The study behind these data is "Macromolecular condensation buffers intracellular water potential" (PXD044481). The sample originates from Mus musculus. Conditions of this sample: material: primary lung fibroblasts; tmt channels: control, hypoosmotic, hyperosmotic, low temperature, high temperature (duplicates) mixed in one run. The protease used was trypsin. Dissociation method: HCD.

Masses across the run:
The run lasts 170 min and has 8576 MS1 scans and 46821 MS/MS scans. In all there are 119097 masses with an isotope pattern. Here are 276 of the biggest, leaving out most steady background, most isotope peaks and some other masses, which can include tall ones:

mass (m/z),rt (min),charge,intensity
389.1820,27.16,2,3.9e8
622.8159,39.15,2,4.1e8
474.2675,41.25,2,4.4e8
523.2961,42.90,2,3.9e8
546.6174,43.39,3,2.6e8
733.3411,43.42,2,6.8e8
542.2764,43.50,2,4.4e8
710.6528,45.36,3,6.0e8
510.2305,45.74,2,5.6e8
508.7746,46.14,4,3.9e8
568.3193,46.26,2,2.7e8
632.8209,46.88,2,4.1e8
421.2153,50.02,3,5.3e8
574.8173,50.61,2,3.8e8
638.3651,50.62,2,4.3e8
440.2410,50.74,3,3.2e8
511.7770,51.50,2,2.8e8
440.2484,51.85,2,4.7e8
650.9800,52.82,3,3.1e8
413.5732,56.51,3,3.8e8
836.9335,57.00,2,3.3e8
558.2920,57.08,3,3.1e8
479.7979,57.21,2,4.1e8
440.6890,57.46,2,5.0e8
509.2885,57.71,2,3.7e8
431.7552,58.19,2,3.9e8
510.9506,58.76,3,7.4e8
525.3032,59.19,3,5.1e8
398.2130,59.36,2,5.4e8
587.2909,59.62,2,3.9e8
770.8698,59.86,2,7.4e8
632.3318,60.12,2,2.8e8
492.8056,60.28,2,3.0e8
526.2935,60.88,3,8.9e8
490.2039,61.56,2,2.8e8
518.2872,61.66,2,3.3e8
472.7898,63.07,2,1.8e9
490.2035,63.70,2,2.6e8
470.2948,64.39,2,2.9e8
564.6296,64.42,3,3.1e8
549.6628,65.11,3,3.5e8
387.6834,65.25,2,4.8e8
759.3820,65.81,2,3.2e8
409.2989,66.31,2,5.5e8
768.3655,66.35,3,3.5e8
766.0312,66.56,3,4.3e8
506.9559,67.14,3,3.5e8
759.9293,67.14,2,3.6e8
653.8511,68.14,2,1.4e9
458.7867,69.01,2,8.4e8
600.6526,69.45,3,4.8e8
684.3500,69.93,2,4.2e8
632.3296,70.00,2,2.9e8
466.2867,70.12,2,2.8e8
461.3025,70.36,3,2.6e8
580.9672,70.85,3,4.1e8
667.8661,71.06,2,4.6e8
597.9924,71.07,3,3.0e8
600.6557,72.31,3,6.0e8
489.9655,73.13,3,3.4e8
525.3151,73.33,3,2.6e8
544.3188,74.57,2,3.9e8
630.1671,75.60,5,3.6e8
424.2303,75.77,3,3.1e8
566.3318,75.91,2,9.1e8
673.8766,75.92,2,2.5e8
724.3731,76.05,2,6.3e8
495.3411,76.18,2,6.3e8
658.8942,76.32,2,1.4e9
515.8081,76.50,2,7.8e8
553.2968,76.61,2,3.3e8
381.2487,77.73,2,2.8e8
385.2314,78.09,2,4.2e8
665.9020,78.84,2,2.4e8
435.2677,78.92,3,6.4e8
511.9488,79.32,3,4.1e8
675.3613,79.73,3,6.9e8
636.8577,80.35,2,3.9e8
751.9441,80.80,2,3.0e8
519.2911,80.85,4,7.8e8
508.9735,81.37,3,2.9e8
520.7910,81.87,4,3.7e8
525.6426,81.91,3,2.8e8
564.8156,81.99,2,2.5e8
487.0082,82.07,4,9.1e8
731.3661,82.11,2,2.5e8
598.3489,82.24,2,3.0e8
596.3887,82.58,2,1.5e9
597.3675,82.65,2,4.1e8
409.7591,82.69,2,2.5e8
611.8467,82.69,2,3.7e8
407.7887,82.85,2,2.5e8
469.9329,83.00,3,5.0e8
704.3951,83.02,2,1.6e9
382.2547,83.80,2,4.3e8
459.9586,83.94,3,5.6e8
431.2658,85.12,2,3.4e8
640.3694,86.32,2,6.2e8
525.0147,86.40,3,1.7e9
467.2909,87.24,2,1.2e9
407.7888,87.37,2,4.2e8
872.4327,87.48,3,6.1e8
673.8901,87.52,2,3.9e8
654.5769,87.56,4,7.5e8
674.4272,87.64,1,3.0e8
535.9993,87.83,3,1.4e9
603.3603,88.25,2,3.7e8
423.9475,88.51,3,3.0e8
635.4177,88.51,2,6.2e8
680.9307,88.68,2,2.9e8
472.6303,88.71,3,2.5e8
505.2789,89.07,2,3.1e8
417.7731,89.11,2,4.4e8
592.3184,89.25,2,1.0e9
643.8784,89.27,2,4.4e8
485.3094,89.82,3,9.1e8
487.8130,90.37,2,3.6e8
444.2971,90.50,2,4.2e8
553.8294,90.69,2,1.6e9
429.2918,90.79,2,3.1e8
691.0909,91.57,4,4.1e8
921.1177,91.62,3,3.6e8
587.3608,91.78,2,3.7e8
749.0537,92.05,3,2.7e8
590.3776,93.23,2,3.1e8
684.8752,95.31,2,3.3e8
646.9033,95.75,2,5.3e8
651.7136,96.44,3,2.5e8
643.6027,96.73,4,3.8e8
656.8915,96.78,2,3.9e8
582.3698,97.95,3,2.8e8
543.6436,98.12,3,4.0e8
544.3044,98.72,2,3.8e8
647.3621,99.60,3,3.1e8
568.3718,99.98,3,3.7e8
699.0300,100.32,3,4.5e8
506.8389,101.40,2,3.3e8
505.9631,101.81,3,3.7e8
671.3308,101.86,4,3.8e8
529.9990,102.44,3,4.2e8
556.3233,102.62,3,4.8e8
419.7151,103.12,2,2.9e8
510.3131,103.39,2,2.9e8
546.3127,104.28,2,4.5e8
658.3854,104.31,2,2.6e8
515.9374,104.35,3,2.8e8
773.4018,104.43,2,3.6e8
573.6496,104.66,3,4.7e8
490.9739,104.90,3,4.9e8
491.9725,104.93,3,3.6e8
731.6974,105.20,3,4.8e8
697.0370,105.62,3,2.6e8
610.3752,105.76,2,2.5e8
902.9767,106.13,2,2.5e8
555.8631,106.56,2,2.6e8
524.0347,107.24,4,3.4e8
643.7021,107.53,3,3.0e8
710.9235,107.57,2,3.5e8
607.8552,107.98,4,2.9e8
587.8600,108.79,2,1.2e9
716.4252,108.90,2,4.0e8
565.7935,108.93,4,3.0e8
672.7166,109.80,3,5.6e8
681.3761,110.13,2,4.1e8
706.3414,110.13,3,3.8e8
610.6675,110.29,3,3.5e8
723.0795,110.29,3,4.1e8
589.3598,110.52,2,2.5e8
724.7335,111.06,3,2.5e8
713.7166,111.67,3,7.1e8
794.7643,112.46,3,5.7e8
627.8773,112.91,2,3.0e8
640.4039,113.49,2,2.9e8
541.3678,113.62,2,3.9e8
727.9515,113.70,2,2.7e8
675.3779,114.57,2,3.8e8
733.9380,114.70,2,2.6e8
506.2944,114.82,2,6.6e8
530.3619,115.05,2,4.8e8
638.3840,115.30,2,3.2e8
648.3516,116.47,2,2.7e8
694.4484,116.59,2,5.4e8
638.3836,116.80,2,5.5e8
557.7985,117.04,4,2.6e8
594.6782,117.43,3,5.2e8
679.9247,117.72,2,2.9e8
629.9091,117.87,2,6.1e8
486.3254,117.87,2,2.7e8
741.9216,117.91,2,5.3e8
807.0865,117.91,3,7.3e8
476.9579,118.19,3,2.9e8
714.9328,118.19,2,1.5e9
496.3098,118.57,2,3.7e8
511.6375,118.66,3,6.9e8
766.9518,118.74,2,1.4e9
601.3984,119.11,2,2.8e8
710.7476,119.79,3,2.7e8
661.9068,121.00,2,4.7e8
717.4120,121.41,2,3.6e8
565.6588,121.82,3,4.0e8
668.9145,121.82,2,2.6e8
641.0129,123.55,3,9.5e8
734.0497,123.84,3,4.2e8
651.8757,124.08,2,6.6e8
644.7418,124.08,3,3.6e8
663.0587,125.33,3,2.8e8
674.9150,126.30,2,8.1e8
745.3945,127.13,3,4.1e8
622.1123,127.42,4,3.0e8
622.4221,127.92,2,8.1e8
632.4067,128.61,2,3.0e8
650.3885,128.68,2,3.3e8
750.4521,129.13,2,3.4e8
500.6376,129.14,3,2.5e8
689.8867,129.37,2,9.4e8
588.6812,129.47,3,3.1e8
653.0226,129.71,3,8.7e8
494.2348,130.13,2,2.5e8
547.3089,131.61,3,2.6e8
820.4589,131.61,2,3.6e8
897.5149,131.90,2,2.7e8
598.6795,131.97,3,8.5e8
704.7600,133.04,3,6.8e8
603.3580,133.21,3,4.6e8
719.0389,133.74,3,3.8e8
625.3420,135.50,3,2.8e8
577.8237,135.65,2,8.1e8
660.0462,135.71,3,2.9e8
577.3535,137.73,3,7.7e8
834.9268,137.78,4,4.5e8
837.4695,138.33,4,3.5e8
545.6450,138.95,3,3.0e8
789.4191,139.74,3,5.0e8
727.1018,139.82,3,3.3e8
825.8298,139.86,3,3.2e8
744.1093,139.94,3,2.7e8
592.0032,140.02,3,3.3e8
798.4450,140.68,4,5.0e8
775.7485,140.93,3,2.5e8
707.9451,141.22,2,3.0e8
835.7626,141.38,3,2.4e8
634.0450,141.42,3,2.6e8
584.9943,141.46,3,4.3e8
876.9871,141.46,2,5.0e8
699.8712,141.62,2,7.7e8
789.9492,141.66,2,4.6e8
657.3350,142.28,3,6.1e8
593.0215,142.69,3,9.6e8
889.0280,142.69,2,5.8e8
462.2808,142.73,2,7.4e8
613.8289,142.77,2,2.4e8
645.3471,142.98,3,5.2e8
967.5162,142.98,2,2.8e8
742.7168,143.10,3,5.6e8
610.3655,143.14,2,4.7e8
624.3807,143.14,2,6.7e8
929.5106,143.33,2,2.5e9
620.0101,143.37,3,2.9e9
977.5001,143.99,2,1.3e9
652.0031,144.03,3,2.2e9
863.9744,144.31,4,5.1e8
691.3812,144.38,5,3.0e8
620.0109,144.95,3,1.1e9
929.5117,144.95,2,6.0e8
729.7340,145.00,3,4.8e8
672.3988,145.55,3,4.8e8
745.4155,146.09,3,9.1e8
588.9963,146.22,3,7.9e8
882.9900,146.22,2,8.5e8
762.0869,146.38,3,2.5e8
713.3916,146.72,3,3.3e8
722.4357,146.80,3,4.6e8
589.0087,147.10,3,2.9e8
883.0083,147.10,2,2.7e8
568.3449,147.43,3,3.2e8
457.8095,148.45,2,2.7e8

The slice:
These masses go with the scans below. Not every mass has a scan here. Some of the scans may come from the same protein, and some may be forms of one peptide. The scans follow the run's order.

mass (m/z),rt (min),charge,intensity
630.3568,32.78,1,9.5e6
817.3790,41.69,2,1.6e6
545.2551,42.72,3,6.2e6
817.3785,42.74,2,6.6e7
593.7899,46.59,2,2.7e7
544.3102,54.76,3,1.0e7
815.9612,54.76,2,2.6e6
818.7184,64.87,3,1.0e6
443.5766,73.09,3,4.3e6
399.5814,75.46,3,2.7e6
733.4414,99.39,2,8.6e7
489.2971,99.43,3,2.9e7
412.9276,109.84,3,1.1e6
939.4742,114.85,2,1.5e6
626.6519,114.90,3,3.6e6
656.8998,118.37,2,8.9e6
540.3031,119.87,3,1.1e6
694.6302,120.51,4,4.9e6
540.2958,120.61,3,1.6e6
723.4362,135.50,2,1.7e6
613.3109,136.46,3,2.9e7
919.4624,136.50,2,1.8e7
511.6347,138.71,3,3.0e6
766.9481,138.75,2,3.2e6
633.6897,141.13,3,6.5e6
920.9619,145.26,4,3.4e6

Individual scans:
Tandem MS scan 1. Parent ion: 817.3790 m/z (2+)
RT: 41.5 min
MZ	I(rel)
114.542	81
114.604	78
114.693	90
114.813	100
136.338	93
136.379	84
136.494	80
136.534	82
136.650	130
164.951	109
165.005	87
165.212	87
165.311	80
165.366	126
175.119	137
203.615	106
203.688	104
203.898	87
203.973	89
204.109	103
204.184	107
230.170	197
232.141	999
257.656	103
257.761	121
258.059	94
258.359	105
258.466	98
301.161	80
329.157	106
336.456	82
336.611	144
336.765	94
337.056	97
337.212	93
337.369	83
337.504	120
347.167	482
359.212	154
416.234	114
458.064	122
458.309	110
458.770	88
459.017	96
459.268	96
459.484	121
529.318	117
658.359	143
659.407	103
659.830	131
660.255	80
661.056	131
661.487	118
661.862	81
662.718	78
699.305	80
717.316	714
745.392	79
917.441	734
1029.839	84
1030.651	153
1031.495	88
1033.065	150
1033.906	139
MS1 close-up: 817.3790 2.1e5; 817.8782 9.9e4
Peak labels:
175.119 → y_1 +R
232.141 → y_2 +G
347.167 → y_3 +D
717.316 → y_7
359.212 → b_1 +[TMT6plex]-E
416.234 → b_2 +G
529.318 → b_3 +I
658.359 → b_4 +E
745.392 → b_5 +S
917.441 → b_7 +GD
329.157 → y_3-H2O
699.305 → y_7-H2O
230.170 → cleaved tag
Potential peptides: {"[TMT6plex]-EGIESGDPGTDDGR": "99%"}
Protein: Aspartyl/asparaginyl beta-hydroxylase (Asph, Q8BSY0)

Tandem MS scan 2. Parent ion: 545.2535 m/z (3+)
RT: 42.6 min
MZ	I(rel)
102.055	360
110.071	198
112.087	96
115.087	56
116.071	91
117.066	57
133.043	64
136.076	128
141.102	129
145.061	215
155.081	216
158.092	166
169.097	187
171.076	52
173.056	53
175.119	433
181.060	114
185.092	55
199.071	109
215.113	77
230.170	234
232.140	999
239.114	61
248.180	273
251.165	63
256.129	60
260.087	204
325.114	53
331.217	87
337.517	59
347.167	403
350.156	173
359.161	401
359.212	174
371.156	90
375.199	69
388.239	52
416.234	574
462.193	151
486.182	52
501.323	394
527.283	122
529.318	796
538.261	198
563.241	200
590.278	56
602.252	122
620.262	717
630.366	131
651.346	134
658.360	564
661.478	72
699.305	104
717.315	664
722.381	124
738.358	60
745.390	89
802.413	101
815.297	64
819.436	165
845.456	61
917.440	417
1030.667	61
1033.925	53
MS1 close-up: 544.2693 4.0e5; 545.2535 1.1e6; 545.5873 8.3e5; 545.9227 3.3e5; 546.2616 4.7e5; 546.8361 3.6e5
The same neutral mass as scan 1, at another charge. The peaks in common include scan 1's b_3, b_4, b_5, b_7, y_1, y_2, y_3 and y_7.
Peak labels:
175.119 → y_1 +R
232.140 → y_2 +G
347.167 → y_3 +D
462.193 → y_4 +D
563.241 → y_5 +T
620.262 → y_6 +G
717.315 → y_7 +P
359.161 → y_7²⁺
359.212 → b_1 +[TMT6plex]-E
416.234 → b_2 +G
529.318 → b_3 +I
658.360 → b_4 +E
745.390 → b_5 +S
802.413 → b_6 +G
917.440 → b_7 +D
158.092 → y_1-NH3
215.113 → y_2-NH3
602.252 → y_6-H2O
699.305 → y_7-H2O
350.156 → y_7-H2O²⁺
331.217 → a_1
388.239 → a_2
501.323 → a_3
630.366 → a_4
117.066 → internal-SG-CO
145.061 → internal-SG
155.081 → internal-PG
173.056 → internal-GD
256.129 → internal-PGT
260.087 → internal-SGD
371.156 → internal-DPGT
486.182 → internal-PGTDD
102.055 → immonium E
112.087 → immonium R-NH3
230.170 → cleaved tag
Potential peptides: {"[TMT6plex]-EGIESGDPGTDDGR": "99%"}
Protein: Aspartyl/asparaginyl beta-hydroxylase (Asph, Q8BSY0)

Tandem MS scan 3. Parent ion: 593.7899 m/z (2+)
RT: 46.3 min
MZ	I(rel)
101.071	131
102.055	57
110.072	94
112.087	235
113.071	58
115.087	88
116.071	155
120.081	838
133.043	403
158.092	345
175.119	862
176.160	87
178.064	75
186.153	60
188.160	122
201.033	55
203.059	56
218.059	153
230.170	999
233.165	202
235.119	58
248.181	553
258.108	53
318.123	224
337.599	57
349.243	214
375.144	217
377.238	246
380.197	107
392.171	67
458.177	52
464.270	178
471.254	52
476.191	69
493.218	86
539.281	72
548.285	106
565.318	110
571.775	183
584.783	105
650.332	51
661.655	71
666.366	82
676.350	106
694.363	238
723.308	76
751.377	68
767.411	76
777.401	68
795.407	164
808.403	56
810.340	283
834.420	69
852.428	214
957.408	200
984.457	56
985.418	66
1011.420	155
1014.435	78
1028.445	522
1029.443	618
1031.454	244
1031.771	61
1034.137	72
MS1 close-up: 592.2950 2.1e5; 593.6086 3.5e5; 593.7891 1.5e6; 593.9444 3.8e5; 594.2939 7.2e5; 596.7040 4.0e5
Peak labels:
175.119 → y_1 +R
392.171 → y_3 +GC[Carbamidomethyl]
493.218 → y_4 +T
723.308 → y_6 +ET
810.340 → y_7 +S
377.238 → b_1 +[TMT6plex]-F
464.270 → b_2 +S
694.363 → b_4 +ET
795.407 → b_5 +T
852.428 → b_6 +G
158.092 → y_1-NH3
318.123 → y_2-NH3
375.144 → y_3-NH3
476.191 → y_4-NH3
676.350 → b_4-H2O
777.401 → b_5-H2O
834.420 → b_6-H2O
349.243 → a_1
565.318 → a_3
666.366 → a_4
767.411 → a_5
584.783 → parent-H2O²⁺
218.059 → internal-GC[Carbamidomethyl]
102.055 → immonium E
112.087 → immonium R-NH3
120.081 → immonium F
133.043 → immonium C(cam)
230.170 → cleaved tag
Potential peptides: {"[TMT6plex]-FSETTGC[Carbamidomethyl]R": "98%"}
Protein: Aspartyl/asparaginyl beta-hydroxylase (Asph, Q8BSY0)

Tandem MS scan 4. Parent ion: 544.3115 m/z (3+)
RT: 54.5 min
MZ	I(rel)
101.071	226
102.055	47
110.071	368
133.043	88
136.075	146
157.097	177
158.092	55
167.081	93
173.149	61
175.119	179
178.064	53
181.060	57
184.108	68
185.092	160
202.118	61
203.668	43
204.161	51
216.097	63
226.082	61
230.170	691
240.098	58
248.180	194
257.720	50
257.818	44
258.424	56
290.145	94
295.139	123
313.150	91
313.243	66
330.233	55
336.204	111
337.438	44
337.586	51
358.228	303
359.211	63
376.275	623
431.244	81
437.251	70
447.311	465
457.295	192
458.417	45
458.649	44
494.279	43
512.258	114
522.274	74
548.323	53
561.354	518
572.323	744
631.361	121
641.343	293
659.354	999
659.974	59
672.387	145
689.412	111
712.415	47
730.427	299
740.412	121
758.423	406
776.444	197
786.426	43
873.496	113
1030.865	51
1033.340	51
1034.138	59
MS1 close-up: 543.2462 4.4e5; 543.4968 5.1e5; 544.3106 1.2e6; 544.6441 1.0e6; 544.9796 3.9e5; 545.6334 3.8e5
Peak labels:
376.275 → y_1 +K[TMT6plex]
447.311 → y_2 +A
561.354 → y_3 +N
689.412 → y_4 +Q
776.444 → y_5 +S
873.496 → y_6 +P
437.251 → y_6²⁺
358.228 → b_1 +[TMT6plex]-Q
457.295 → b_2 +V
572.323 → b_3 +D
659.354 → b_4 +S
758.423 → b_5 +V
672.387 → y_4-NH3
641.343 → b_4-H2O
740.412 → b_5-H2O
330.233 → a_1
631.361 → a_4
730.427 → a_5
157.097 → internal-PS-CO
167.081 → internal-PS-H2O
185.092 → internal-PS
216.097 → internal-SQ
295.139 → internal-PSQ-H2O
313.150 → internal-PSQ
101.071 → immonium Q
230.170 → cleaved tag
Potential peptides: {"[TMT6plex]-QVDSVPSQNAK[TMT6plex]": "99%"}
Protein: Coiled-coil domain-containing protein 80 (Ccdc80, Q8R2G6)

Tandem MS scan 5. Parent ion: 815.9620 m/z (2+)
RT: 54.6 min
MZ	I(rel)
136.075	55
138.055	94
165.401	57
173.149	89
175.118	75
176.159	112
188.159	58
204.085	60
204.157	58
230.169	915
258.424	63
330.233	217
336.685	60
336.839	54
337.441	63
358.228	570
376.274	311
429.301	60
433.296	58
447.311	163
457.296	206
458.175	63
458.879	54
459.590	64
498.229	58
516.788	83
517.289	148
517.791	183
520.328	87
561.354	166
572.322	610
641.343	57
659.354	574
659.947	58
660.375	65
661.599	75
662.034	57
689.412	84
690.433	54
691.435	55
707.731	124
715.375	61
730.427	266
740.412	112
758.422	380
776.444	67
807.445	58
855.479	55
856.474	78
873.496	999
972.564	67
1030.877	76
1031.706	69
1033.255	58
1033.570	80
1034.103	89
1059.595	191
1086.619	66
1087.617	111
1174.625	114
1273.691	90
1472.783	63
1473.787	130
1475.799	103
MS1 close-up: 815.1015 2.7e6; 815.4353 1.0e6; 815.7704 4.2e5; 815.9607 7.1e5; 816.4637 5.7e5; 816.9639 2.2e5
Same neutral mass as scan 4, in a different charge state and at about the same time. Shared peaks include that scan's b_4, b_5, y_1, y_2, y_3, y_4, y_5 and y_6.
Peak labels:
376.274 → y_1 +K[TMT6plex]
447.311 → y_2 +A
561.354 → y_3 +N
689.412 → y_4 +Q
776.444 → y_5 +S
873.496 → y_6 +P
972.564 → y_7 +V
1059.595 → y_8 +S
1174.625 → y_9 +D
1273.691 → y_10 +V
358.228 → b_1 +[TMT6plex]-Q
457.296 → b_2 +V
572.322 → b_3 +D
659.354 → b_4 +S
758.422 → b_5 +V
855.479 → b_6 +P
856.474 → y_6-NH3
641.343 → b_4-H2O
740.412 → b_5-H2O
330.233 → a_1
429.301 → a_2
730.427 → a_5
807.445 → parent-NH3²⁺
498.229 → internal-PSQNA
230.169 → cleaved tag
Potential peptides: {"[TMT6plex]-QVDSVPSQNAK[TMT6plex]": "99%"}
Protein: Coiled-coil domain-containing protein 80 (Ccdc80, Q8R2G6)

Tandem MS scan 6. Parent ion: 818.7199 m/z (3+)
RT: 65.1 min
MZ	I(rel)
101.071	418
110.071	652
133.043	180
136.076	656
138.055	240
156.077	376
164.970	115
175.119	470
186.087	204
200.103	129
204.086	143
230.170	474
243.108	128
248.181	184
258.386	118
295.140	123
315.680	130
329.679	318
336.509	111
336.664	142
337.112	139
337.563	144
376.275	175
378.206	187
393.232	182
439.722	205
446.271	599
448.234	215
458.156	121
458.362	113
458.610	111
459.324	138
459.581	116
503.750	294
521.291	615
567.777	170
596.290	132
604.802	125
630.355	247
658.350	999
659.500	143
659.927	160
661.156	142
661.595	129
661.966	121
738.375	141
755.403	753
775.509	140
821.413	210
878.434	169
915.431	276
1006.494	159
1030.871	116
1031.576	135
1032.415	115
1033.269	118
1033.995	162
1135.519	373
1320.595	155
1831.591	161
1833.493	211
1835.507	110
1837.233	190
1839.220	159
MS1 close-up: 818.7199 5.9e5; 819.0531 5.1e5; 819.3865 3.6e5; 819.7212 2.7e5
Peak labels:
175.119 → y_1 +R
446.271 → y_4 +TAV
755.403 → y_7 +PPD
378.206 → y_7²⁺
915.431 → y_8 +C[Carbamidomethyl]
1135.519 → y_10 +GY
1320.595 → y_12 +GQ
393.232 → b_1 +[TMT6plex]-Y
521.291 → b_2 +Q
658.350 → b_3 +H
329.679 → b_3²⁺
821.413 → b_4 +Y
878.434 → b_5 +G
439.722 → b_5²⁺
1006.494 → b_6 +Q
503.750 → b_6²⁺
567.777 → b_7²⁺ +Q
596.290 → b_8²⁺ +G
738.375 → y_7-NH3
630.355 → a_3
186.087 → internal-GQ
243.108 → internal-GQG
101.071 → immonium Q
110.071 → immonium H
133.043 → immonium C(cam)
136.076 → immonium Y
230.170 → cleaved tag
Potential peptides: {"[TMT6plex]-YQHYGQQGQGYC[Carbamidomethyl]PPDTAVR": "99%"}
Protein: Retinoic acid-induced protein 1 (Rai1, Q61818)

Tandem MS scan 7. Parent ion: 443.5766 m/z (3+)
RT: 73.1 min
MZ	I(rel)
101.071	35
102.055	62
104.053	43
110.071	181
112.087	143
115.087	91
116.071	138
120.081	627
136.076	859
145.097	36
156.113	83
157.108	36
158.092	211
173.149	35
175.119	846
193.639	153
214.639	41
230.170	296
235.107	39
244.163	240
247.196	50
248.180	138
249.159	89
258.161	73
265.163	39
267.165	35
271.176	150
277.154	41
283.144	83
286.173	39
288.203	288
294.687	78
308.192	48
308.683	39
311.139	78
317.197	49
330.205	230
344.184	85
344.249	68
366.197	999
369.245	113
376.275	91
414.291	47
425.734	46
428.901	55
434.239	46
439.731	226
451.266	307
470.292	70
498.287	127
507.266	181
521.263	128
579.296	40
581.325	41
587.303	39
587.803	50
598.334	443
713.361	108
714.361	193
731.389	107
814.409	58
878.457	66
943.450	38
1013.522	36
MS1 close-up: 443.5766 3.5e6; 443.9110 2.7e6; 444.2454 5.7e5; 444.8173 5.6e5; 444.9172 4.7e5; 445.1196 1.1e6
Peak labels:
175.119 → y_1 +R
288.203 → y_2 +L
451.266 → y_3 +Y
598.334 → y_4 +F
713.361 → y_5 +D
814.409 → y_6 +T
943.450 → y_7 +E
193.639 → b_1²⁺ +[TMT6plex]-R
258.161 → b_2²⁺ +E
308.683 → b_3²⁺ +T
731.389 → b_4 +D
366.197 → b_4²⁺
878.457 → b_5 +F
439.731 → b_5²⁺
521.263 → b_6²⁺ +Y
157.108 → y_1-H2O
158.092 → y_1-NH3
271.176 → y_2-NH3
434.239 → y_3-NH3
498.287 → b_2-NH3
714.361 → b_4-NH3
249.159 → internal-YL-CO
277.154 → internal-YL
283.144 → internal-FY-CO
311.139 → internal-FY
102.055 → immonium E
112.087 → immonium R-NH3
120.081 → immonium F
136.076 → immonium Y
230.170 → cleaved tag
Potential peptides: {"[TMT6plex]-RETDFYLR": "99%"}
Protein: Activator of basal transcription 1 (Abt1, Q9QYL7)

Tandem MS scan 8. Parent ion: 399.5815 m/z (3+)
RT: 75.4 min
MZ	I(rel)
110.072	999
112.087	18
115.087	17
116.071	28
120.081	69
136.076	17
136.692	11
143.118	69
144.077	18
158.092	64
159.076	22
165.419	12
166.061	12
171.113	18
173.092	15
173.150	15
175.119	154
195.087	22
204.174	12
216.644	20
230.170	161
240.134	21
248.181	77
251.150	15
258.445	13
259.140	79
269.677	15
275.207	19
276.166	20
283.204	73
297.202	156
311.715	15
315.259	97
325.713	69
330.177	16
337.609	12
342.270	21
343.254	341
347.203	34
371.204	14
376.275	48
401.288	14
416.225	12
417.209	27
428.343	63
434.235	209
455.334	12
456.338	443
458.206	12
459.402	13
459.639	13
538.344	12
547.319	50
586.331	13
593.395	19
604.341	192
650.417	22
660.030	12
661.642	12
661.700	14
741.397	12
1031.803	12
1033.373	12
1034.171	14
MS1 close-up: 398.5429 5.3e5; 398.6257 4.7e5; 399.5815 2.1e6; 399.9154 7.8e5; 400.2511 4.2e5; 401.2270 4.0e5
Peak labels:
175.119 → y_1 +R
276.166 → y_2 +T
347.203 → y_3 +A
434.235 → y_4 +S
547.319 → y_5 +I
604.341 → y_6 +G
741.397 → y_7 +H
371.204 → y_7²⁺
343.254 → b_1 +[TMT6plex]-L
456.338 → b_2 +L
593.395 → b_3 +H
297.202 → b_3²⁺
650.417 → b_4 +G
325.713 → b_4²⁺
158.092 → y_1-NH3
259.140 → y_2-NH3
330.177 → y_3-NH3
416.225 → y_4-H2O
417.209 → y_4-NH3
586.331 → y_6-H2O
315.259 → a_1
428.343 → a_2
143.118 → internal-GI-CO
159.076 → internal-SA
171.113 → internal-GI
173.092 → internal-AT
195.087 → internal-HG
251.150 → internal-LH
110.072 → immonium H
112.087 → immonium R-NH3
230.170 → cleaved tag
Potential peptides: {"[TMT6plex]-LLHGISATR": "99%"}
Protein: Probable RNA/DNA demethylase ALKBH6 (Alkbh6, Q8K2U2)

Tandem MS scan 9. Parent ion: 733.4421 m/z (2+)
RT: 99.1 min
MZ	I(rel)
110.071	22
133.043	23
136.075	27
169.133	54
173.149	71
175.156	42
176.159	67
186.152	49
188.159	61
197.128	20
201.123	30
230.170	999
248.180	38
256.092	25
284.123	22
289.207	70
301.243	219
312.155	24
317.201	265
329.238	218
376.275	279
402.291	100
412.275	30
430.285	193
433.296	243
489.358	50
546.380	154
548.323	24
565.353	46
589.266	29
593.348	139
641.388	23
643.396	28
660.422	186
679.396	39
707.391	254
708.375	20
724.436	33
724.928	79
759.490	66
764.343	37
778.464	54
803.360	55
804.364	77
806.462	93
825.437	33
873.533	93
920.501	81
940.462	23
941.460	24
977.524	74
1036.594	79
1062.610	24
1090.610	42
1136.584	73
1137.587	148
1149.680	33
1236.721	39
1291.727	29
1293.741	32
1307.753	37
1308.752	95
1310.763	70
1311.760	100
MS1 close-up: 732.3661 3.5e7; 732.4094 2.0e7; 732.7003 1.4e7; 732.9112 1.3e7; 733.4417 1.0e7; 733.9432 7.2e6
Peak labels:
376.275 → y_1 +K[TMT6plex]
489.358 → y_2 +L
546.380 → y_3 +G
660.422 → y_4 +N
759.490 → y_5 +V
873.533 → y_6 +N
1036.594 → y_7 +Y
1149.680 → y_8 +L
317.201 → b_1 +[TMT6plex]-S
430.285 → b_2 +L
593.348 → b_3 +Y
707.391 → b_4 +N
806.462 → b_5 +V
920.501 → b_6 +N
977.524 → b_7 +G
1090.610 → b_8 +L
643.396 → y_4-NH3
412.275 → b_2-H2O
289.207 → a_1
402.291 → a_2
565.353 → a_3
679.396 → a_4
778.464 → a_5
1062.610 → a_8
724.436 → parent-H2O²⁺
724.928 → parent-NH3²⁺
136.075 → immonium Y
230.170 → cleaved tag
Potential peptides: {"[TMT6plex]-SLYNVNGLK[TMT6plex]": "99%"}
Protein: Aspartyl/asparaginyl beta-hydroxylase (Asph, Q8BSY0)

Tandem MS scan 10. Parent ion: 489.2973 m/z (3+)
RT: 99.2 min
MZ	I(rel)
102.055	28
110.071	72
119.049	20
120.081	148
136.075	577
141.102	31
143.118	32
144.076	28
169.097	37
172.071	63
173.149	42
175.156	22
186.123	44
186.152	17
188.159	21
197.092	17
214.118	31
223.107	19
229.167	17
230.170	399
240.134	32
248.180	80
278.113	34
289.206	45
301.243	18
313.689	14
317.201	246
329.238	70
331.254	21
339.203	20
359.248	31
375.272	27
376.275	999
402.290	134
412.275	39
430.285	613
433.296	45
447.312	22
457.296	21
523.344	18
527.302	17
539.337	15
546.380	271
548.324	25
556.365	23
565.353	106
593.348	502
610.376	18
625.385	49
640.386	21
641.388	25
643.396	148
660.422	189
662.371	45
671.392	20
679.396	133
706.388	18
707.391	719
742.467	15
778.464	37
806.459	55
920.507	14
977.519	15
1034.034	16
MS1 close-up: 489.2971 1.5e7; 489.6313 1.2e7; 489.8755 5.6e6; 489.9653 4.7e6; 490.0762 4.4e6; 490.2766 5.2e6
The same neutral mass as scan 9, in a different charge state and at about the same time. Recurring here: that scan's b_3, b_4, b_5, b_6, b_7, y_1, y_3 and y_4.
Peak labels:
376.275 → y_1 +K[TMT6plex]
546.380 → y_3 +GL
660.422 → y_4 +N
317.201 → b_1 +[TMT6plex]-S
430.285 → b_2 +L
593.348 → b_3 +Y
707.391 → b_4 +N
806.459 → b_5 +V
920.507 → b_6 +N
977.519 → b_7 +G
359.248 → y_1-NH3
643.396 → y_4-NH3
742.467 → y_5-NH3
412.275 → b_2-H2O
289.206 → a_1
402.290 → a_2
565.353 → a_3
679.396 → a_4
778.464 → a_5
144.076 → internal-NG-CO
172.071 → internal-NG
186.123 → internal-NV-CO
214.118 → internal-NV
278.113 → internal-YN
136.075 → immonium Y
230.170 → cleaved tag
Potential peptides: {"[TMT6plex]-SLYNVNGLK[TMT6plex]": "99%"}
Protein: Aspartyl/asparaginyl beta-hydroxylase (Asph, Q8BSY0)

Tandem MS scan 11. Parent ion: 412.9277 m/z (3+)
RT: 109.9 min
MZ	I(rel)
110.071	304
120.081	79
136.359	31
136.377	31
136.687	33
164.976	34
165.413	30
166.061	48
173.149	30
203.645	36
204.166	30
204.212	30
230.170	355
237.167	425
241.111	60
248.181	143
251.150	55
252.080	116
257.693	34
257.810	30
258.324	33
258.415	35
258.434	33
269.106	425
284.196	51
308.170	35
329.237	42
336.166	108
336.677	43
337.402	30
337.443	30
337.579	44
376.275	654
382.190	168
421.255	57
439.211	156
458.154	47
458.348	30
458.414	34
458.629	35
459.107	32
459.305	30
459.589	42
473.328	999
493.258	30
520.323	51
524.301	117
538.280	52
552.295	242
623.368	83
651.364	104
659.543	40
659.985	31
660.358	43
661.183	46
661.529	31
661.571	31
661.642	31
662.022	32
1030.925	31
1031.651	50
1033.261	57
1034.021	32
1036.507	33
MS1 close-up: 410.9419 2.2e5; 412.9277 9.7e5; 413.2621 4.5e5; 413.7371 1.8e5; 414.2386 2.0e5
Peak labels:
376.275 → y_1 +K[TMT6plex]
473.328 → y_2 +P
237.167 → y_2²⁺
269.106 → b_2 +MH
382.190 → b_3 +L
439.211 → b_4 +G
552.295 → b_5 +L
651.364 → b_6 +V
241.111 → a_2
524.301 → a_5
623.368 → a_6
251.150 → internal-HL
284.196 → internal-LGL
308.170 → internal-HLG
421.255 → internal-HLGL
110.071 → immonium H
230.170 → cleaved tag
Potential peptides: {"MHLGLVIPK[TMT6plex]": "99%"}
Protein: Aspartyl/asparaginyl beta-hydroxylase (Asph, Q8BSY0)

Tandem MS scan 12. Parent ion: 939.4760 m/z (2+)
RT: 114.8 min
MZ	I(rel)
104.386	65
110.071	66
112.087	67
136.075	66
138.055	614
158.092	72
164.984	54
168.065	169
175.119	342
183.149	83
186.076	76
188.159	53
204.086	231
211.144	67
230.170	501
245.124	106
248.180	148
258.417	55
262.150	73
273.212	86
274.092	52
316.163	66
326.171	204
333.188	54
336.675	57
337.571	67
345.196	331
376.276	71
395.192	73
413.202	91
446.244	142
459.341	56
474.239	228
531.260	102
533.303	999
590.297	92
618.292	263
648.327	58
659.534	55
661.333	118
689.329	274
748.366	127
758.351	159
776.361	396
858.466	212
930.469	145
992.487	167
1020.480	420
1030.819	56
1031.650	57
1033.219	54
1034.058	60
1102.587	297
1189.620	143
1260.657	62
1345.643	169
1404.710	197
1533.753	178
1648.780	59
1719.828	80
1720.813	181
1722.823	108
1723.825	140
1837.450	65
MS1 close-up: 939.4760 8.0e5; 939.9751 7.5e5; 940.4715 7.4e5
Peak labels:
175.119 → y_1 +R
262.150 → y_2 +S
333.188 → y_3 +A
533.303 → y_5 +SL
648.327 → y_6 +D
858.466 → y_8 +PL
1102.587 → y_10 +PF
1189.620 → y_11 +S
1260.657 → y_12 +A
1404.710 → y_14 +GS
1533.753 → y_15 +E
345.196 → b_1 +[TMT6plex]-D
474.239 → b_2 +E
531.260 → b_3 +G
618.292 → b_4 +S
689.329 → b_5 +A
776.361 → b_6 +S
1020.480 → b_8 +PF
1345.643 → b_11 +PLD
158.092 → y_1-NH3
245.124 → y_2-NH3
316.163 → y_3-NH3
758.351 → b_6-H2O
446.244 → a_2
590.297 → a_4
661.333 → a_5
748.366 → a_6
992.487 → a_8
930.469 → parent-H2O²⁺
183.149 → internal-PL-CO
211.144 → internal-PL
326.171 → internal-PLD
413.202 → internal-PLDS
112.087 → immonium R-NH3
230.170 → cleaved tag
Potential peptides: {"[TMT6plex]-DEGSASPFPLDSLASR": "99%"}
Protein: Stonin-1 (Ston1, Q8CDJ8)

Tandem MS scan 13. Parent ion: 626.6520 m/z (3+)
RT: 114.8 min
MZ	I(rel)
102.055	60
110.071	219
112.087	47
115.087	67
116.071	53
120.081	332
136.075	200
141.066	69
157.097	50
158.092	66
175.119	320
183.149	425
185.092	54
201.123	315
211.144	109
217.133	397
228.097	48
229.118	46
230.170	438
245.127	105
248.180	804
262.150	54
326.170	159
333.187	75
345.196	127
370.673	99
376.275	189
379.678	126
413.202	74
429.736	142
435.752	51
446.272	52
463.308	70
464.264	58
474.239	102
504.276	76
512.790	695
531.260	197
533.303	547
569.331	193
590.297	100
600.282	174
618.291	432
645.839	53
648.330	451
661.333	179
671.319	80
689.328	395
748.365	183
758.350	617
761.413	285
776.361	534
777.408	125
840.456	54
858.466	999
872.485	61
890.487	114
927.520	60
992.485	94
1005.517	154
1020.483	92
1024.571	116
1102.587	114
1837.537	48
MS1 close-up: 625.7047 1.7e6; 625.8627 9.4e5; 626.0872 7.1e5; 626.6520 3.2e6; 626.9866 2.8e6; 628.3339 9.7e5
Same neutral mass as scan 12, at another charge and at about the same time. Recurring here: that scan's b_8, y_1, y_2, y_3, y_5, y_6, y_8 and y_10.
Peak labels:
175.119 → y_1 +R
262.150 → y_2 +S
333.187 → y_3 +A
446.272 → y_4 +L
533.303 → y_5 +S
648.330 → y_6 +D
761.413 → y_7 +L
858.466 → y_8 +P
429.736 → y_8²⁺
1102.587 → y_10 +PF
345.196 → b_1 +[TMT6plex]-D
474.239 → b_2 +E
531.260 → b_3 +G
618.291 → b_4 +S
689.328 → b_5 +A
776.361 → b_6 +S
1020.483 → b_8 +PF
158.092 → y_1-NH3
245.127 → y_2-NH3
840.456 → y_8-H2O
600.282 → b_4-H2O
671.319 → b_5-H2O
758.350 → b_6-H2O
590.297 → a_4
661.333 → a_5
748.365 → a_6
992.485 → a_8
157.097 → internal-SP-CO
183.149 → internal-PL-CO
185.092 → internal-SP
201.123 → internal-SL
211.144 → internal-PL
229.118 → internal-LD
326.170 → internal-PLD
413.202 → internal-PLDS
102.055 → immonium E
112.087 → immonium R-NH3
120.081 → immonium F
230.170 → cleaved tag
Potential peptides: {"[TMT6plex]-DEGSASPFPLDSLASR": "99%"}
Protein: Stonin-1 (Ston1, Q8CDJ8)

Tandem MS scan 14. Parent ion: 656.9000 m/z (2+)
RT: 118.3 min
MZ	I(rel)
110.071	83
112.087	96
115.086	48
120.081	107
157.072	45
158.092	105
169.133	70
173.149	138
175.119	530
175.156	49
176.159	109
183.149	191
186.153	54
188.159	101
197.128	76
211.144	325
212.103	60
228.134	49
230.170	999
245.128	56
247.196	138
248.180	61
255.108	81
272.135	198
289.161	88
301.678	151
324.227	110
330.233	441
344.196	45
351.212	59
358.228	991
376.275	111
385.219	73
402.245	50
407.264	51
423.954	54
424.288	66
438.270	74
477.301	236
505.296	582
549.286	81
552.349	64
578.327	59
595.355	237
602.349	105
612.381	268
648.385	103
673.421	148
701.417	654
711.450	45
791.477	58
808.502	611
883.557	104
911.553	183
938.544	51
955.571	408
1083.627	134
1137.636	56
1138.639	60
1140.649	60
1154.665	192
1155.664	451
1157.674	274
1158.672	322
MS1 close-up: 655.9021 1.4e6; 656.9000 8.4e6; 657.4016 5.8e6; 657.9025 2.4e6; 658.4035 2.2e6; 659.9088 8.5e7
Peak labels:
175.119 → y_1 +R
289.161 → y_2 +N
402.245 → y_3 +I
612.381 → y_5 +PL
711.450 → y_6 +V
808.502 → y_7 +P
955.571 → y_8 +F
358.228 → b_1 +[TMT6plex]-Q
505.296 → b_2 +F
602.349 → b_3 +P
701.417 → b_4 +V
911.553 → b_6 +PL
158.092 → y_1-NH3
272.135 → y_2-NH3
385.219 → y_3-NH3
595.355 → y_5-NH3
791.477 → y_7-NH3
938.544 → y_8-NH3
330.233 → a_1
477.301 → a_2
673.421 → a_4
883.557 → a_6
648.385 → parent-NH3²⁺
169.133 → internal-PV-CO
183.149 → internal-PL-CO
197.128 → internal-PV
211.144 → internal-PL
228.134 → internal-IN
245.128 → internal-FP
324.227 → internal-PLI
344.196 → internal-FPV
407.264 → internal-PVPL
438.270 → internal-PLIN
112.087 → immonium R-NH3
120.081 → immonium F
230.170 → cleaved tag
Potential peptides: {"[TMT6plex]-QFPVPLINR": "99%"}
Protein: E3 ubiquitin-protein ligase RNF213 (Rnf213, E9Q555)

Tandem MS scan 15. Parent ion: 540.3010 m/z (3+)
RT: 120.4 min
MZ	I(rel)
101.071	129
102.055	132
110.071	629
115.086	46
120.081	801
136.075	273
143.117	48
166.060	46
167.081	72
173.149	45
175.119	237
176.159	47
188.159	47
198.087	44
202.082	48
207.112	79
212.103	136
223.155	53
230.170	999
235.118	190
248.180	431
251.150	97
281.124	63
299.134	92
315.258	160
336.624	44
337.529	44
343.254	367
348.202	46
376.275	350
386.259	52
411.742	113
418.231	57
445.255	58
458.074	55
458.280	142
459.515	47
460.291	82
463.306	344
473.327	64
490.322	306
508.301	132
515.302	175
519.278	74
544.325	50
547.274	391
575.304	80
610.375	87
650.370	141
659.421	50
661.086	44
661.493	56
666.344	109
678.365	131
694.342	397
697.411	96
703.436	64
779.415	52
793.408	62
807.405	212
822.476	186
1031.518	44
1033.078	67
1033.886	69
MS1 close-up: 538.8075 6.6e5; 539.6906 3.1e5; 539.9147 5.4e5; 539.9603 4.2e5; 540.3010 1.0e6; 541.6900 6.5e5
Peak labels:
376.275 → y_1 +K[TMT6plex]
463.306 → y_2 +S
610.375 → y_3 +F
697.411 → y_4 +S
666.344 → y_9²⁺
418.231 → b_2 +[TMT6plex]-GM
547.274 → b_3 +E
694.342 → b_4 +F
793.408 → b_5 +V
223.155 → y_2-H2O²⁺
519.278 → a_3
101.071 → immonium Q
102.055 → immonium E
120.081 → immonium F
230.170 → cleaved tag
Potential peptides: {"[TMT6plex]-GMEFVQSFSK[TMT6plex] at M+1": "90%"}
Protein: E3 ubiquitin-protein ligase RNF213 (Rnf213, E9Q555)

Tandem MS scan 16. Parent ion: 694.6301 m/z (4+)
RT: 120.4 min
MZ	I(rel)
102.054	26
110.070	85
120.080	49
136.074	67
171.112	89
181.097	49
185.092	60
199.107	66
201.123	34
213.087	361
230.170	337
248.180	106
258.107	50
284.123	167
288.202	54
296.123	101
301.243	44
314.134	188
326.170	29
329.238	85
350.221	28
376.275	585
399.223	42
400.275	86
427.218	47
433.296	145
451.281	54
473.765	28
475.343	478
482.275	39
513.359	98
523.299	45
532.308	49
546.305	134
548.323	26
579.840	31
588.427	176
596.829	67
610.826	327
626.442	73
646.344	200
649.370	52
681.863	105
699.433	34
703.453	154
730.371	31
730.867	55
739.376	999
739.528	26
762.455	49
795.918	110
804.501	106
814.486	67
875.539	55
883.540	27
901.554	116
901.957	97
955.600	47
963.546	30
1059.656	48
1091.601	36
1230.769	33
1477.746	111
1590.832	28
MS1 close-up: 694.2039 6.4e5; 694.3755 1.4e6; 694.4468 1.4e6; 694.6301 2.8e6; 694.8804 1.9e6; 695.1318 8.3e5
Peak labels:
376.275 → y_1 +K[TMT6plex]
475.343 → y_2 +V
588.427 → y_3 +L
703.453 → y_4 +D
804.501 → y_5 +T
901.554 → y_6 +P
451.281 → y_6²⁺
699.433 → b_4
350.221 → b_4²⁺
963.546 → b_6 +TY
482.275 → b_6²⁺
1091.601 → b_7 +Q
546.305 → b_7²⁺
610.826 → b_8²⁺ +E
646.344 → b_9²⁺ +A
681.863 → b_10²⁺ +A
1477.746 → b_11 +D
739.376 → b_11²⁺
1590.832 → b_12 +L
795.918 → b_12²⁺
901.957 → b_14²⁺ +PD
883.540 → y_6-H2O
473.765 → b_6-NH3²⁺
730.371 → b_11-H2O²⁺
730.867 → b_11-NH3²⁺
171.112 → internal-PT-CO
181.097 → internal-PT-H2O
185.092 → internal-PD-CO
199.107 → internal-PT
213.087 → internal-PD
258.107 → internal-QE
284.123 → internal-PDA
296.123 → internal-PTD-H2O
314.134 → internal-PTD
326.170 → internal-DLP
427.218 → internal-PTDL
102.054 → immonium E
136.074 → immonium Y
230.170 → cleaved tag
Potential peptides: {"[TMT6plex]-RAIETYQEAADLPDAPTDLVK[TMT6plex] at M+1": "99%"}
Protein: Aspartyl/asparaginyl beta-hydroxylase (Asph, Q8BSY0)

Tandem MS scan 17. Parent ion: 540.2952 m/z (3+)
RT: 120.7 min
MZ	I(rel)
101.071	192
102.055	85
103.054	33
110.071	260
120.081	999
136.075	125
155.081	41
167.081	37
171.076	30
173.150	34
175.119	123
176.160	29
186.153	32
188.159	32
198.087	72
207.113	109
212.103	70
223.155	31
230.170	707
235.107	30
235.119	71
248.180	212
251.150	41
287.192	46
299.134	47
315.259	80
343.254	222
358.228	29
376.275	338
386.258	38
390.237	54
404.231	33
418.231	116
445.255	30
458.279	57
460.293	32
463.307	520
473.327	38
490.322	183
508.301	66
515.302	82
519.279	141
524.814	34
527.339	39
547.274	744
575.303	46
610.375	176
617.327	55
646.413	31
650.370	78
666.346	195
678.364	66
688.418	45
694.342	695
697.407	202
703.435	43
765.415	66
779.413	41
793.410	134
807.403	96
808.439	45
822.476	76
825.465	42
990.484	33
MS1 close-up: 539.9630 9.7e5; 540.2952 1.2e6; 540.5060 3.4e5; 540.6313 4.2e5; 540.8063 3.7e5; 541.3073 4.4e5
Peak labels:
376.275 → y_1 +K[TMT6plex]
463.307 → y_2 +S
610.375 → y_3 +F
697.407 → y_4 +S
825.465 → y_5 +Q
666.346 → y_9²⁺
287.192 → b_1 +[TMT6plex]-G
418.231 → b_2 +M
547.274 → b_3 +E
694.342 → b_4 +F
793.410 → b_5 +V
223.155 → y_2-H2O²⁺
808.439 → y_5-NH3
404.231 → y_5-H2O²⁺
990.484 → b_7-H2O
390.237 → a_2
519.279 → a_3
765.415 → a_5
207.113 → internal-SF-CO
235.107 → internal-SF
101.071 → immonium Q
102.055 → immonium E
120.081 → immonium F
230.170 → cleaved tag
Potential peptides: {"[TMT6plex]-GMEFVQSFSK[TMT6plex] at M+1": "99%"}
Protein: E3 ubiquitin-protein ligase RNF213 (Rnf213, E9Q555)

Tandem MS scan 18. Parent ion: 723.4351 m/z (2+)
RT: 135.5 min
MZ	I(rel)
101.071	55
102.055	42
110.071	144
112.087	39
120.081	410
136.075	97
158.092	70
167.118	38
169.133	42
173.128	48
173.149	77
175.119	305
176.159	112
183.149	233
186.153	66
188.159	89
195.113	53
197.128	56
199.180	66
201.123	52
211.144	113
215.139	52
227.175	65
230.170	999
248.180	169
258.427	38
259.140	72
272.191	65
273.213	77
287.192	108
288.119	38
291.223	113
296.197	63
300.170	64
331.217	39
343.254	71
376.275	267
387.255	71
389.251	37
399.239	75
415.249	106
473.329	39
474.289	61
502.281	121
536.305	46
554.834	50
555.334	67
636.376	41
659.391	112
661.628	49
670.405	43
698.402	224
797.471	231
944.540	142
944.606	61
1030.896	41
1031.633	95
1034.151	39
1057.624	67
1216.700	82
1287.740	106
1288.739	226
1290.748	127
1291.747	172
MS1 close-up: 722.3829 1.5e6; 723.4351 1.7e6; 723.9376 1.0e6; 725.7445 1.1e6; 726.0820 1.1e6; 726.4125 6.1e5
Peak labels:
175.119 → y_1 +R
389.251 → y_3 +LT
1031.633 → y_9
287.192 → b_1 +[TMT6plex]-G
415.249 → b_2 +Q
502.281 → b_3 +S
698.402 → b_5 +PV
797.471 → b_6 +V
944.540 → b_7 +F
1057.624 → b_8 +I
158.092 → y_1-NH3
259.140 → y_2-NH3
387.255 → a_2
474.289 → a_3
670.405 → a_5
296.197 → internal-PVV
101.071 → immonium Q
112.087 → immonium R-NH3
120.081 → immonium F
230.170 → cleaved tag
Potential peptides: {"[TMT6plex]-GQSPVVFILTR": "99%"}
Protein: E3 ubiquitin-protein ligase RNF213 (Rnf213, E9Q555)

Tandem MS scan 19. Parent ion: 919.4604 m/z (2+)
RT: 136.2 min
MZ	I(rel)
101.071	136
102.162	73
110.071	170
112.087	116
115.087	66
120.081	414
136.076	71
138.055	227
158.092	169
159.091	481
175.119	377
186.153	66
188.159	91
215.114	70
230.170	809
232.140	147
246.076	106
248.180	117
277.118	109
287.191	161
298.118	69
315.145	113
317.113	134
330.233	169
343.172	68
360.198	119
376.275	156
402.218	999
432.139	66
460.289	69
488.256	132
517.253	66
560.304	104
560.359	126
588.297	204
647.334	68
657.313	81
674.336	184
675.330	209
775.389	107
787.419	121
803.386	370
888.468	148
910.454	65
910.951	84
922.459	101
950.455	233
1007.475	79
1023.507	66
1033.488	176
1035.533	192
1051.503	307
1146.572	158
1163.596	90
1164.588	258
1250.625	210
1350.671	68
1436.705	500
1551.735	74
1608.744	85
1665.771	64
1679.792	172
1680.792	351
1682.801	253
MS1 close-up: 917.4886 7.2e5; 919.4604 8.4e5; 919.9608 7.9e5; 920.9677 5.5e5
Peak labels:
175.119 → y_1 +R
232.140 → y_2 +G
360.198 → y_3 +Q
488.256 → y_4 +Q
674.336 → y_5 +W
787.419 → y_6 +L
888.468 → y_7 +T
1035.533 → y_8 +F
1163.596 → y_9 +Q
1250.625 → y_10 +S
1436.705 → y_11 +W
1551.735 → y_12 +D
287.191 → b_1 +[TMT6plex]-G
402.218 → b_2 +D
588.297 → b_3 +W
675.330 → b_4 +S
803.386 → b_5 +Q
950.455 → b_6 +F
1051.503 → b_7 +T
1164.588 → b_8 +L
1350.671 → b_9 +W
158.092 → y_1-NH3
215.114 → y_2-NH3
343.172 → y_3-NH3
657.313 → b_4-H2O
1033.488 → b_7-H2O
1146.572 → b_8-H2O
560.304 → a_3
647.334 → a_4
775.389 → a_5
922.459 → a_6
1023.507 → a_7
910.454 → parent-H2O²⁺
910.951 → parent-NH3²⁺
315.145 → internal-WQ
101.071 → immonium Q
112.087 → immonium R-NH3
120.081 → immonium F
159.091 → immonium W
230.170 → cleaved tag
Potential peptides: {"[TMT6plex]-GDWSQFTLWQQGR": "99%"}
Protein: Aspartyl/asparaginyl beta-hydroxylase (Asph, Q8BSY0)

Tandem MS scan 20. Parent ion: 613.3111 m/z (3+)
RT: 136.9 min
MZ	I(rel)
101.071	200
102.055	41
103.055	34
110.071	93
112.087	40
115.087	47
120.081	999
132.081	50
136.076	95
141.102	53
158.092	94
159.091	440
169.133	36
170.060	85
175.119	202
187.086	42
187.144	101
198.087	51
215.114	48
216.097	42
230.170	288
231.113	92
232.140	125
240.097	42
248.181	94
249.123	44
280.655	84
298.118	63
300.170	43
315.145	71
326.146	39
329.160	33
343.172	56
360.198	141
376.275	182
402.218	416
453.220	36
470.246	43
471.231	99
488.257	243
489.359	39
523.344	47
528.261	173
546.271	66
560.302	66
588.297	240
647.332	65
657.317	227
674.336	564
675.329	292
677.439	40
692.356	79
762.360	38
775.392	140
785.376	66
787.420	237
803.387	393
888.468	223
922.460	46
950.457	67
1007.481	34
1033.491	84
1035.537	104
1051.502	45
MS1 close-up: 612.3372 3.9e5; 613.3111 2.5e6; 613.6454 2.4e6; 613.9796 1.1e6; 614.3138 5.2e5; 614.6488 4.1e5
Same neutral mass as scan 19, at another charge. Shared peaks include scan 19's y_1, y_2, y_3, y_4, y_5, y_6, y_7 and y_8.
Peak labels:
175.119 → y_1 +R
232.140 → y_2 +G
360.198 → y_3 +Q
488.257 → y_4 +Q
674.336 → y_5 +W
787.420 → y_6 +L
888.468 → y_7 +T
1035.537 → y_8 +F
402.218 → b_2 +[TMT6plex]-GD
588.297 → b_3 +W
675.329 → b_4 +S
803.387 → b_5 +Q
950.457 → b_6 +F
1051.502 → b_7 +T
158.092 → y_1-NH3
215.114 → y_2-NH3
343.172 → y_3-NH3
470.246 → y_4-H2O
471.231 → y_4-NH3
329.160 → y_5-NH3²⁺
657.317 → b_4-H2O
785.376 → b_5-H2O
1033.491 → b_7-H2O
560.302 → a_3
647.332 → a_4
775.392 → a_5
922.460 → a_6
198.087 → internal-SQ-H2O
216.097 → internal-SQ
231.113 → internal-FT-H2O
249.123 → internal-FT
300.170 → internal-LW
315.145 → internal-WQ
101.071 → immonium Q
112.087 → immonium R-NH3
120.081 → immonium F
159.091 → immonium W
230.170 → cleaved tag
Potential peptides: {"[TMT6plex]-GDWSQFTLWQQGR": "99%"}
Protein: Aspartyl/asparaginyl beta-hydroxylase (Asph, Q8BSY0)

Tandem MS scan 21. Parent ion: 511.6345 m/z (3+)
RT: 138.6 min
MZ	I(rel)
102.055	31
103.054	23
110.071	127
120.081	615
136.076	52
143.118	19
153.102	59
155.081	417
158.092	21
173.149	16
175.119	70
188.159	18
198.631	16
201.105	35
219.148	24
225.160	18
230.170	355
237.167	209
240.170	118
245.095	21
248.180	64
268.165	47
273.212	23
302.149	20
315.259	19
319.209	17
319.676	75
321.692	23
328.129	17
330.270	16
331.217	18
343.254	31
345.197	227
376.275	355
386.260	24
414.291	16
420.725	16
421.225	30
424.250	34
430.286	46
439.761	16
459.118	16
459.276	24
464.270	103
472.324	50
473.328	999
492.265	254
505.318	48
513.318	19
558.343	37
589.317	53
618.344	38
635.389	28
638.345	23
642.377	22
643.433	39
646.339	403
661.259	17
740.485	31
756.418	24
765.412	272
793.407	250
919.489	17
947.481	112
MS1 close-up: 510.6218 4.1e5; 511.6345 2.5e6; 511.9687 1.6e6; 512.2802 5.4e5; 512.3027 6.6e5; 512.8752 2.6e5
Peak labels:
376.275 → y_1 +K[TMT6plex]
473.328 → y_2 +P
237.167 → y_2²⁺
643.433 → y_4 +GI
740.485 → y_5 +P
345.197 → b_1 +[TMT6plex]-D
492.265 → b_2 +F
589.317 → b_3 +P
646.339 → b_4 +G
793.407 → b_5 +F
947.481 → b_7 +PG
464.270 → a_2
618.344 → a_4
765.412 → a_5
919.489 → a_7
155.081 → internal-PG
268.165 → internal-PGI
302.149 → internal-FPG
120.081 → immonium F
230.170 → cleaved tag
Potential peptides: {"[TMT6plex]-DFPGFPGIPK[TMT6plex]": "99%"}
Protein: Stonin-1 (Ston1, Q8CDJ8)

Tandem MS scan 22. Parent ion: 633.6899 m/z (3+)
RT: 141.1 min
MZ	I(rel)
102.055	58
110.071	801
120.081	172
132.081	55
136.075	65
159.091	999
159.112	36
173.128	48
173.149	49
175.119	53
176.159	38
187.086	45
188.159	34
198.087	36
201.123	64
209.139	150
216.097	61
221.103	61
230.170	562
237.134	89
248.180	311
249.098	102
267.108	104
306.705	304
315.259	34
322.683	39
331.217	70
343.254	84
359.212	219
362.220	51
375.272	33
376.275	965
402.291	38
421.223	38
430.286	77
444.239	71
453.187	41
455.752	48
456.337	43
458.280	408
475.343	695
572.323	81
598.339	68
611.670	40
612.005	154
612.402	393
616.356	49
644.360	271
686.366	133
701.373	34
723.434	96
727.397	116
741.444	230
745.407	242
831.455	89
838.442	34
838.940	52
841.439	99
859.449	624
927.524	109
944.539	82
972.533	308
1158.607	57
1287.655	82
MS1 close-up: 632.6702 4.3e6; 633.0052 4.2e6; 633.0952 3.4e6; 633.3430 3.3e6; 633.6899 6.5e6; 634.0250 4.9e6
Peak labels:
376.275 → y_1 +K[TMT6plex]
475.343 → y_2 +V
612.402 → y_3 +H
306.705 → y_3²⁺
741.444 → y_4 +E
927.524 → y_5 +W
359.212 → b_1 +[TMT6plex]-E
458.280 → b_2 +V
644.360 → b_3 +W
745.407 → b_4 +T
859.449 → b_5 +N
972.533 → b_6 +L
1158.607 → b_7 +W
1287.655 → b_8 +E
723.434 → y_4-H2O
362.220 → y_4-H2O²⁺
455.752 → y_5-NH3²⁺
727.397 → b_4-H2O
841.439 → b_5-H2O
331.217 → a_1
430.286 → a_2
831.455 → a_5
944.539 → a_6
198.087 → internal-TN-H2O
209.139 → internal-HV-CO
216.097 → internal-TN
237.134 → internal-HV
249.098 → internal-EH-H2O
267.108 → internal-EH
453.187 → internal-WEH
102.055 → immonium E
110.071 → immonium H
159.091 → immonium W
230.170 → cleaved tag
Potential peptides: {"[TMT6plex]-EVWTNLWEHVK[TMT6plex]": "99%"}
Protein: E3 ubiquitin-protein ligase RNF213 (Rnf213, E9Q555)

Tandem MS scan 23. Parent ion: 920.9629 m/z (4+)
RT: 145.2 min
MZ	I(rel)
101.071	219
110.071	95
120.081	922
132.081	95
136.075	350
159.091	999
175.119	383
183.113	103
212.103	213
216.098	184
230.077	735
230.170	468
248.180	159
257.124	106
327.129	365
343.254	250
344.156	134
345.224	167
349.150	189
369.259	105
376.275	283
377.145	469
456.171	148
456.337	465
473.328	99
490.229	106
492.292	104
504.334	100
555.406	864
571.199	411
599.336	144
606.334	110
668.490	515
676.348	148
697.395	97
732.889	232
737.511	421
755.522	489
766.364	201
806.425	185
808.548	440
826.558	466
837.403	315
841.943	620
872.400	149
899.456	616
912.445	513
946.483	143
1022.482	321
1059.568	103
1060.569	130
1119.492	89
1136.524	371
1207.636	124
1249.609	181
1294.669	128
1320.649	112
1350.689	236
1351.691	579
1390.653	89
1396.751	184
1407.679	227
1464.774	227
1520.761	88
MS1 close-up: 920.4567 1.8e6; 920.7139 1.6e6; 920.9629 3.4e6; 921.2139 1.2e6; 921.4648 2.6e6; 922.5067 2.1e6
Peak labels:
175.119 → y_1 +R
345.224 → y_3 +GL
492.292 → y_4 +F
606.334 → y_5 +N
766.364 → y_6 +C[Carbamidomethyl]
837.403 → y_7 +A
1022.482 → y_9 +GQ
1136.524 → y_10 +N
1249.609 → y_11 +L
1320.649 → y_12 +A
1407.679 → y_13 +S
1520.761 → y_14 +L
343.254 → b_1 +[TMT6plex]-L
456.337 → b_2 +L
555.406 → b_3 +V
668.490 → b_4 +I
755.522 → b_5 +S
826.558 → b_6 +A
1396.751 → b_11
1119.492 → y_10-NH3
1390.653 → y_13-NH3
737.511 → b_5-H2O
808.548 → b_6-H2O
212.103 → internal-PN
216.098 → internal-SQ
230.077 → internal-ND
257.124 → internal-QQ
327.129 → internal-PND
344.156 → internal-SQQ
456.171 → internal-PNDE
571.199 → internal-PNDED
101.071 → immonium Q
120.081 → immonium F
136.075 → immonium Y
159.091 → immonium W
230.170 → cleaved tag
Potential peptides: {"[TMT6plex]-LLVISAPNDEDWAYSQQLSALNGQAC[Carbamidomethyl]NFGLR at M+1": "90%"}
Protein: Coiled-coil domain-containing protein 80 (Ccdc80, Q8R2G6)

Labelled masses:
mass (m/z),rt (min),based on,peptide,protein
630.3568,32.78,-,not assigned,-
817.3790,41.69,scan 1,[TMT6plex]-EGIESGDPGTDDGR,Asph
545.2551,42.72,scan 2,[TMT6plex]-EGIESGDPGTDDGR,Asph
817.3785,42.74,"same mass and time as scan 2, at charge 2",[TMT6plex]-EGIESGDPGTDDGR,Asph
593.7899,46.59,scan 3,[TMT6plex]-FSETTGC[Carbamidomethyl]R,Asph
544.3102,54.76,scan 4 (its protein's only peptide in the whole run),[TMT6plex]-QVDSVPSQNAK[TMT6plex],Ccdc80 (rests on one peptide)
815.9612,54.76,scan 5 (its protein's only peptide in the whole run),[TMT6plex]-QVDSVPSQNAK[TMT6plex],Ccdc80 (rests on one peptide)
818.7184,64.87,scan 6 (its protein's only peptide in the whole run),[TMT6plex]-YQHYGQQGQGYC[Carbamidomethyl]PPDTAVR,Rai1 (rests on one peptide)
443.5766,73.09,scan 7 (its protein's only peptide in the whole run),[TMT6plex]-RETDFYLR,Abt1 (rests on one peptide)
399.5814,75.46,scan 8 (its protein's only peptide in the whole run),[TMT6plex]-LLHGISATR,Alkbh6 (rests on one peptide)
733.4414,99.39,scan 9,[TMT6plex]-SLYNVNGLK[TMT6plex],Asph
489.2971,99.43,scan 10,[TMT6plex]-SLYNVNGLK[TMT6plex],Asph
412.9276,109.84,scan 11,MHLGLVIPK[TMT6plex],Asph
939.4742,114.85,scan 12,[TMT6plex]-DEGSASPFPLDSLASR,Ston1
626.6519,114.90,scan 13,[TMT6plex]-DEGSASPFPLDSLASR,Ston1
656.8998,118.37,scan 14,[TMT6plex]-QFPVPLINR,Rnf213
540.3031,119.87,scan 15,[TMT6plex]-GMEFVQSFSK[TMT6plex] at M+1,Rnf213
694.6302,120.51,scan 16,[TMT6plex]-RAIETYQEAADLPDAPTDLVK[TMT6plex] at M+1,Asph
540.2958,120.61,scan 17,[TMT6plex]-GMEFVQSFSK[TMT6plex] at M+1,Rnf213
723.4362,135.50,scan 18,[TMT6plex]-GQSPVVFILTR,Rnf213
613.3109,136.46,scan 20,[TMT6plex]-GDWSQFTLWQQGR,Asph
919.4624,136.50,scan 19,[TMT6plex]-GDWSQFTLWQQGR,Asph
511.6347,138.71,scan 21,[TMT6plex]-DFPGFPGIPK[TMT6plex],Ston1
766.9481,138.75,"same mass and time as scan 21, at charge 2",[TMT6plex]-DFPGFPGIPK[TMT6plex],Ston1
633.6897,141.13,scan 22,[TMT6plex]-EVWTNLWEHVK[TMT6plex],Rnf213
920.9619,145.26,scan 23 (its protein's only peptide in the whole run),[TMT6plex]-LLVISAPNDEDWAYSQQLSALNGQAC[Carbamidomethyl]NFGLR at M+1,Ccdc80 (rests on one peptide)

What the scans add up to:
- Scans 1, 2, 3, 9, 10, 11, 16, 19 and 20: 6 peptides of Aspartyl/asparaginyl beta-hydroxylase (Asph, Q8BSY0). These scans cover residues 383-403, 496-509, 546-554, 606-618, 637-644 and 672-680 of its 741 residues.
- Scans 4, 5 and 23: 2 peptides of Coiled-coil domain-containing protein 80 (Ccdc80, Q8R2G6). These scans cover residues 524-534 and 780-810 of its 949 residues.
- Scans 12, 13 and 21: 2 peptides of Stonin-1 (Ston1, Q8CDJ8). These scans cover residues 87-96 and 184-199 of its 730 residues.
- Scans 14, 15, 17, 18 and 22: 4 peptides of E3 ubiquitin-protein ligase RNF213 (Rnf213, E9Q555). These scans cover residues 557-567, 3119-3127, 4237-4246 and 4520-4530 of its 5148 residues.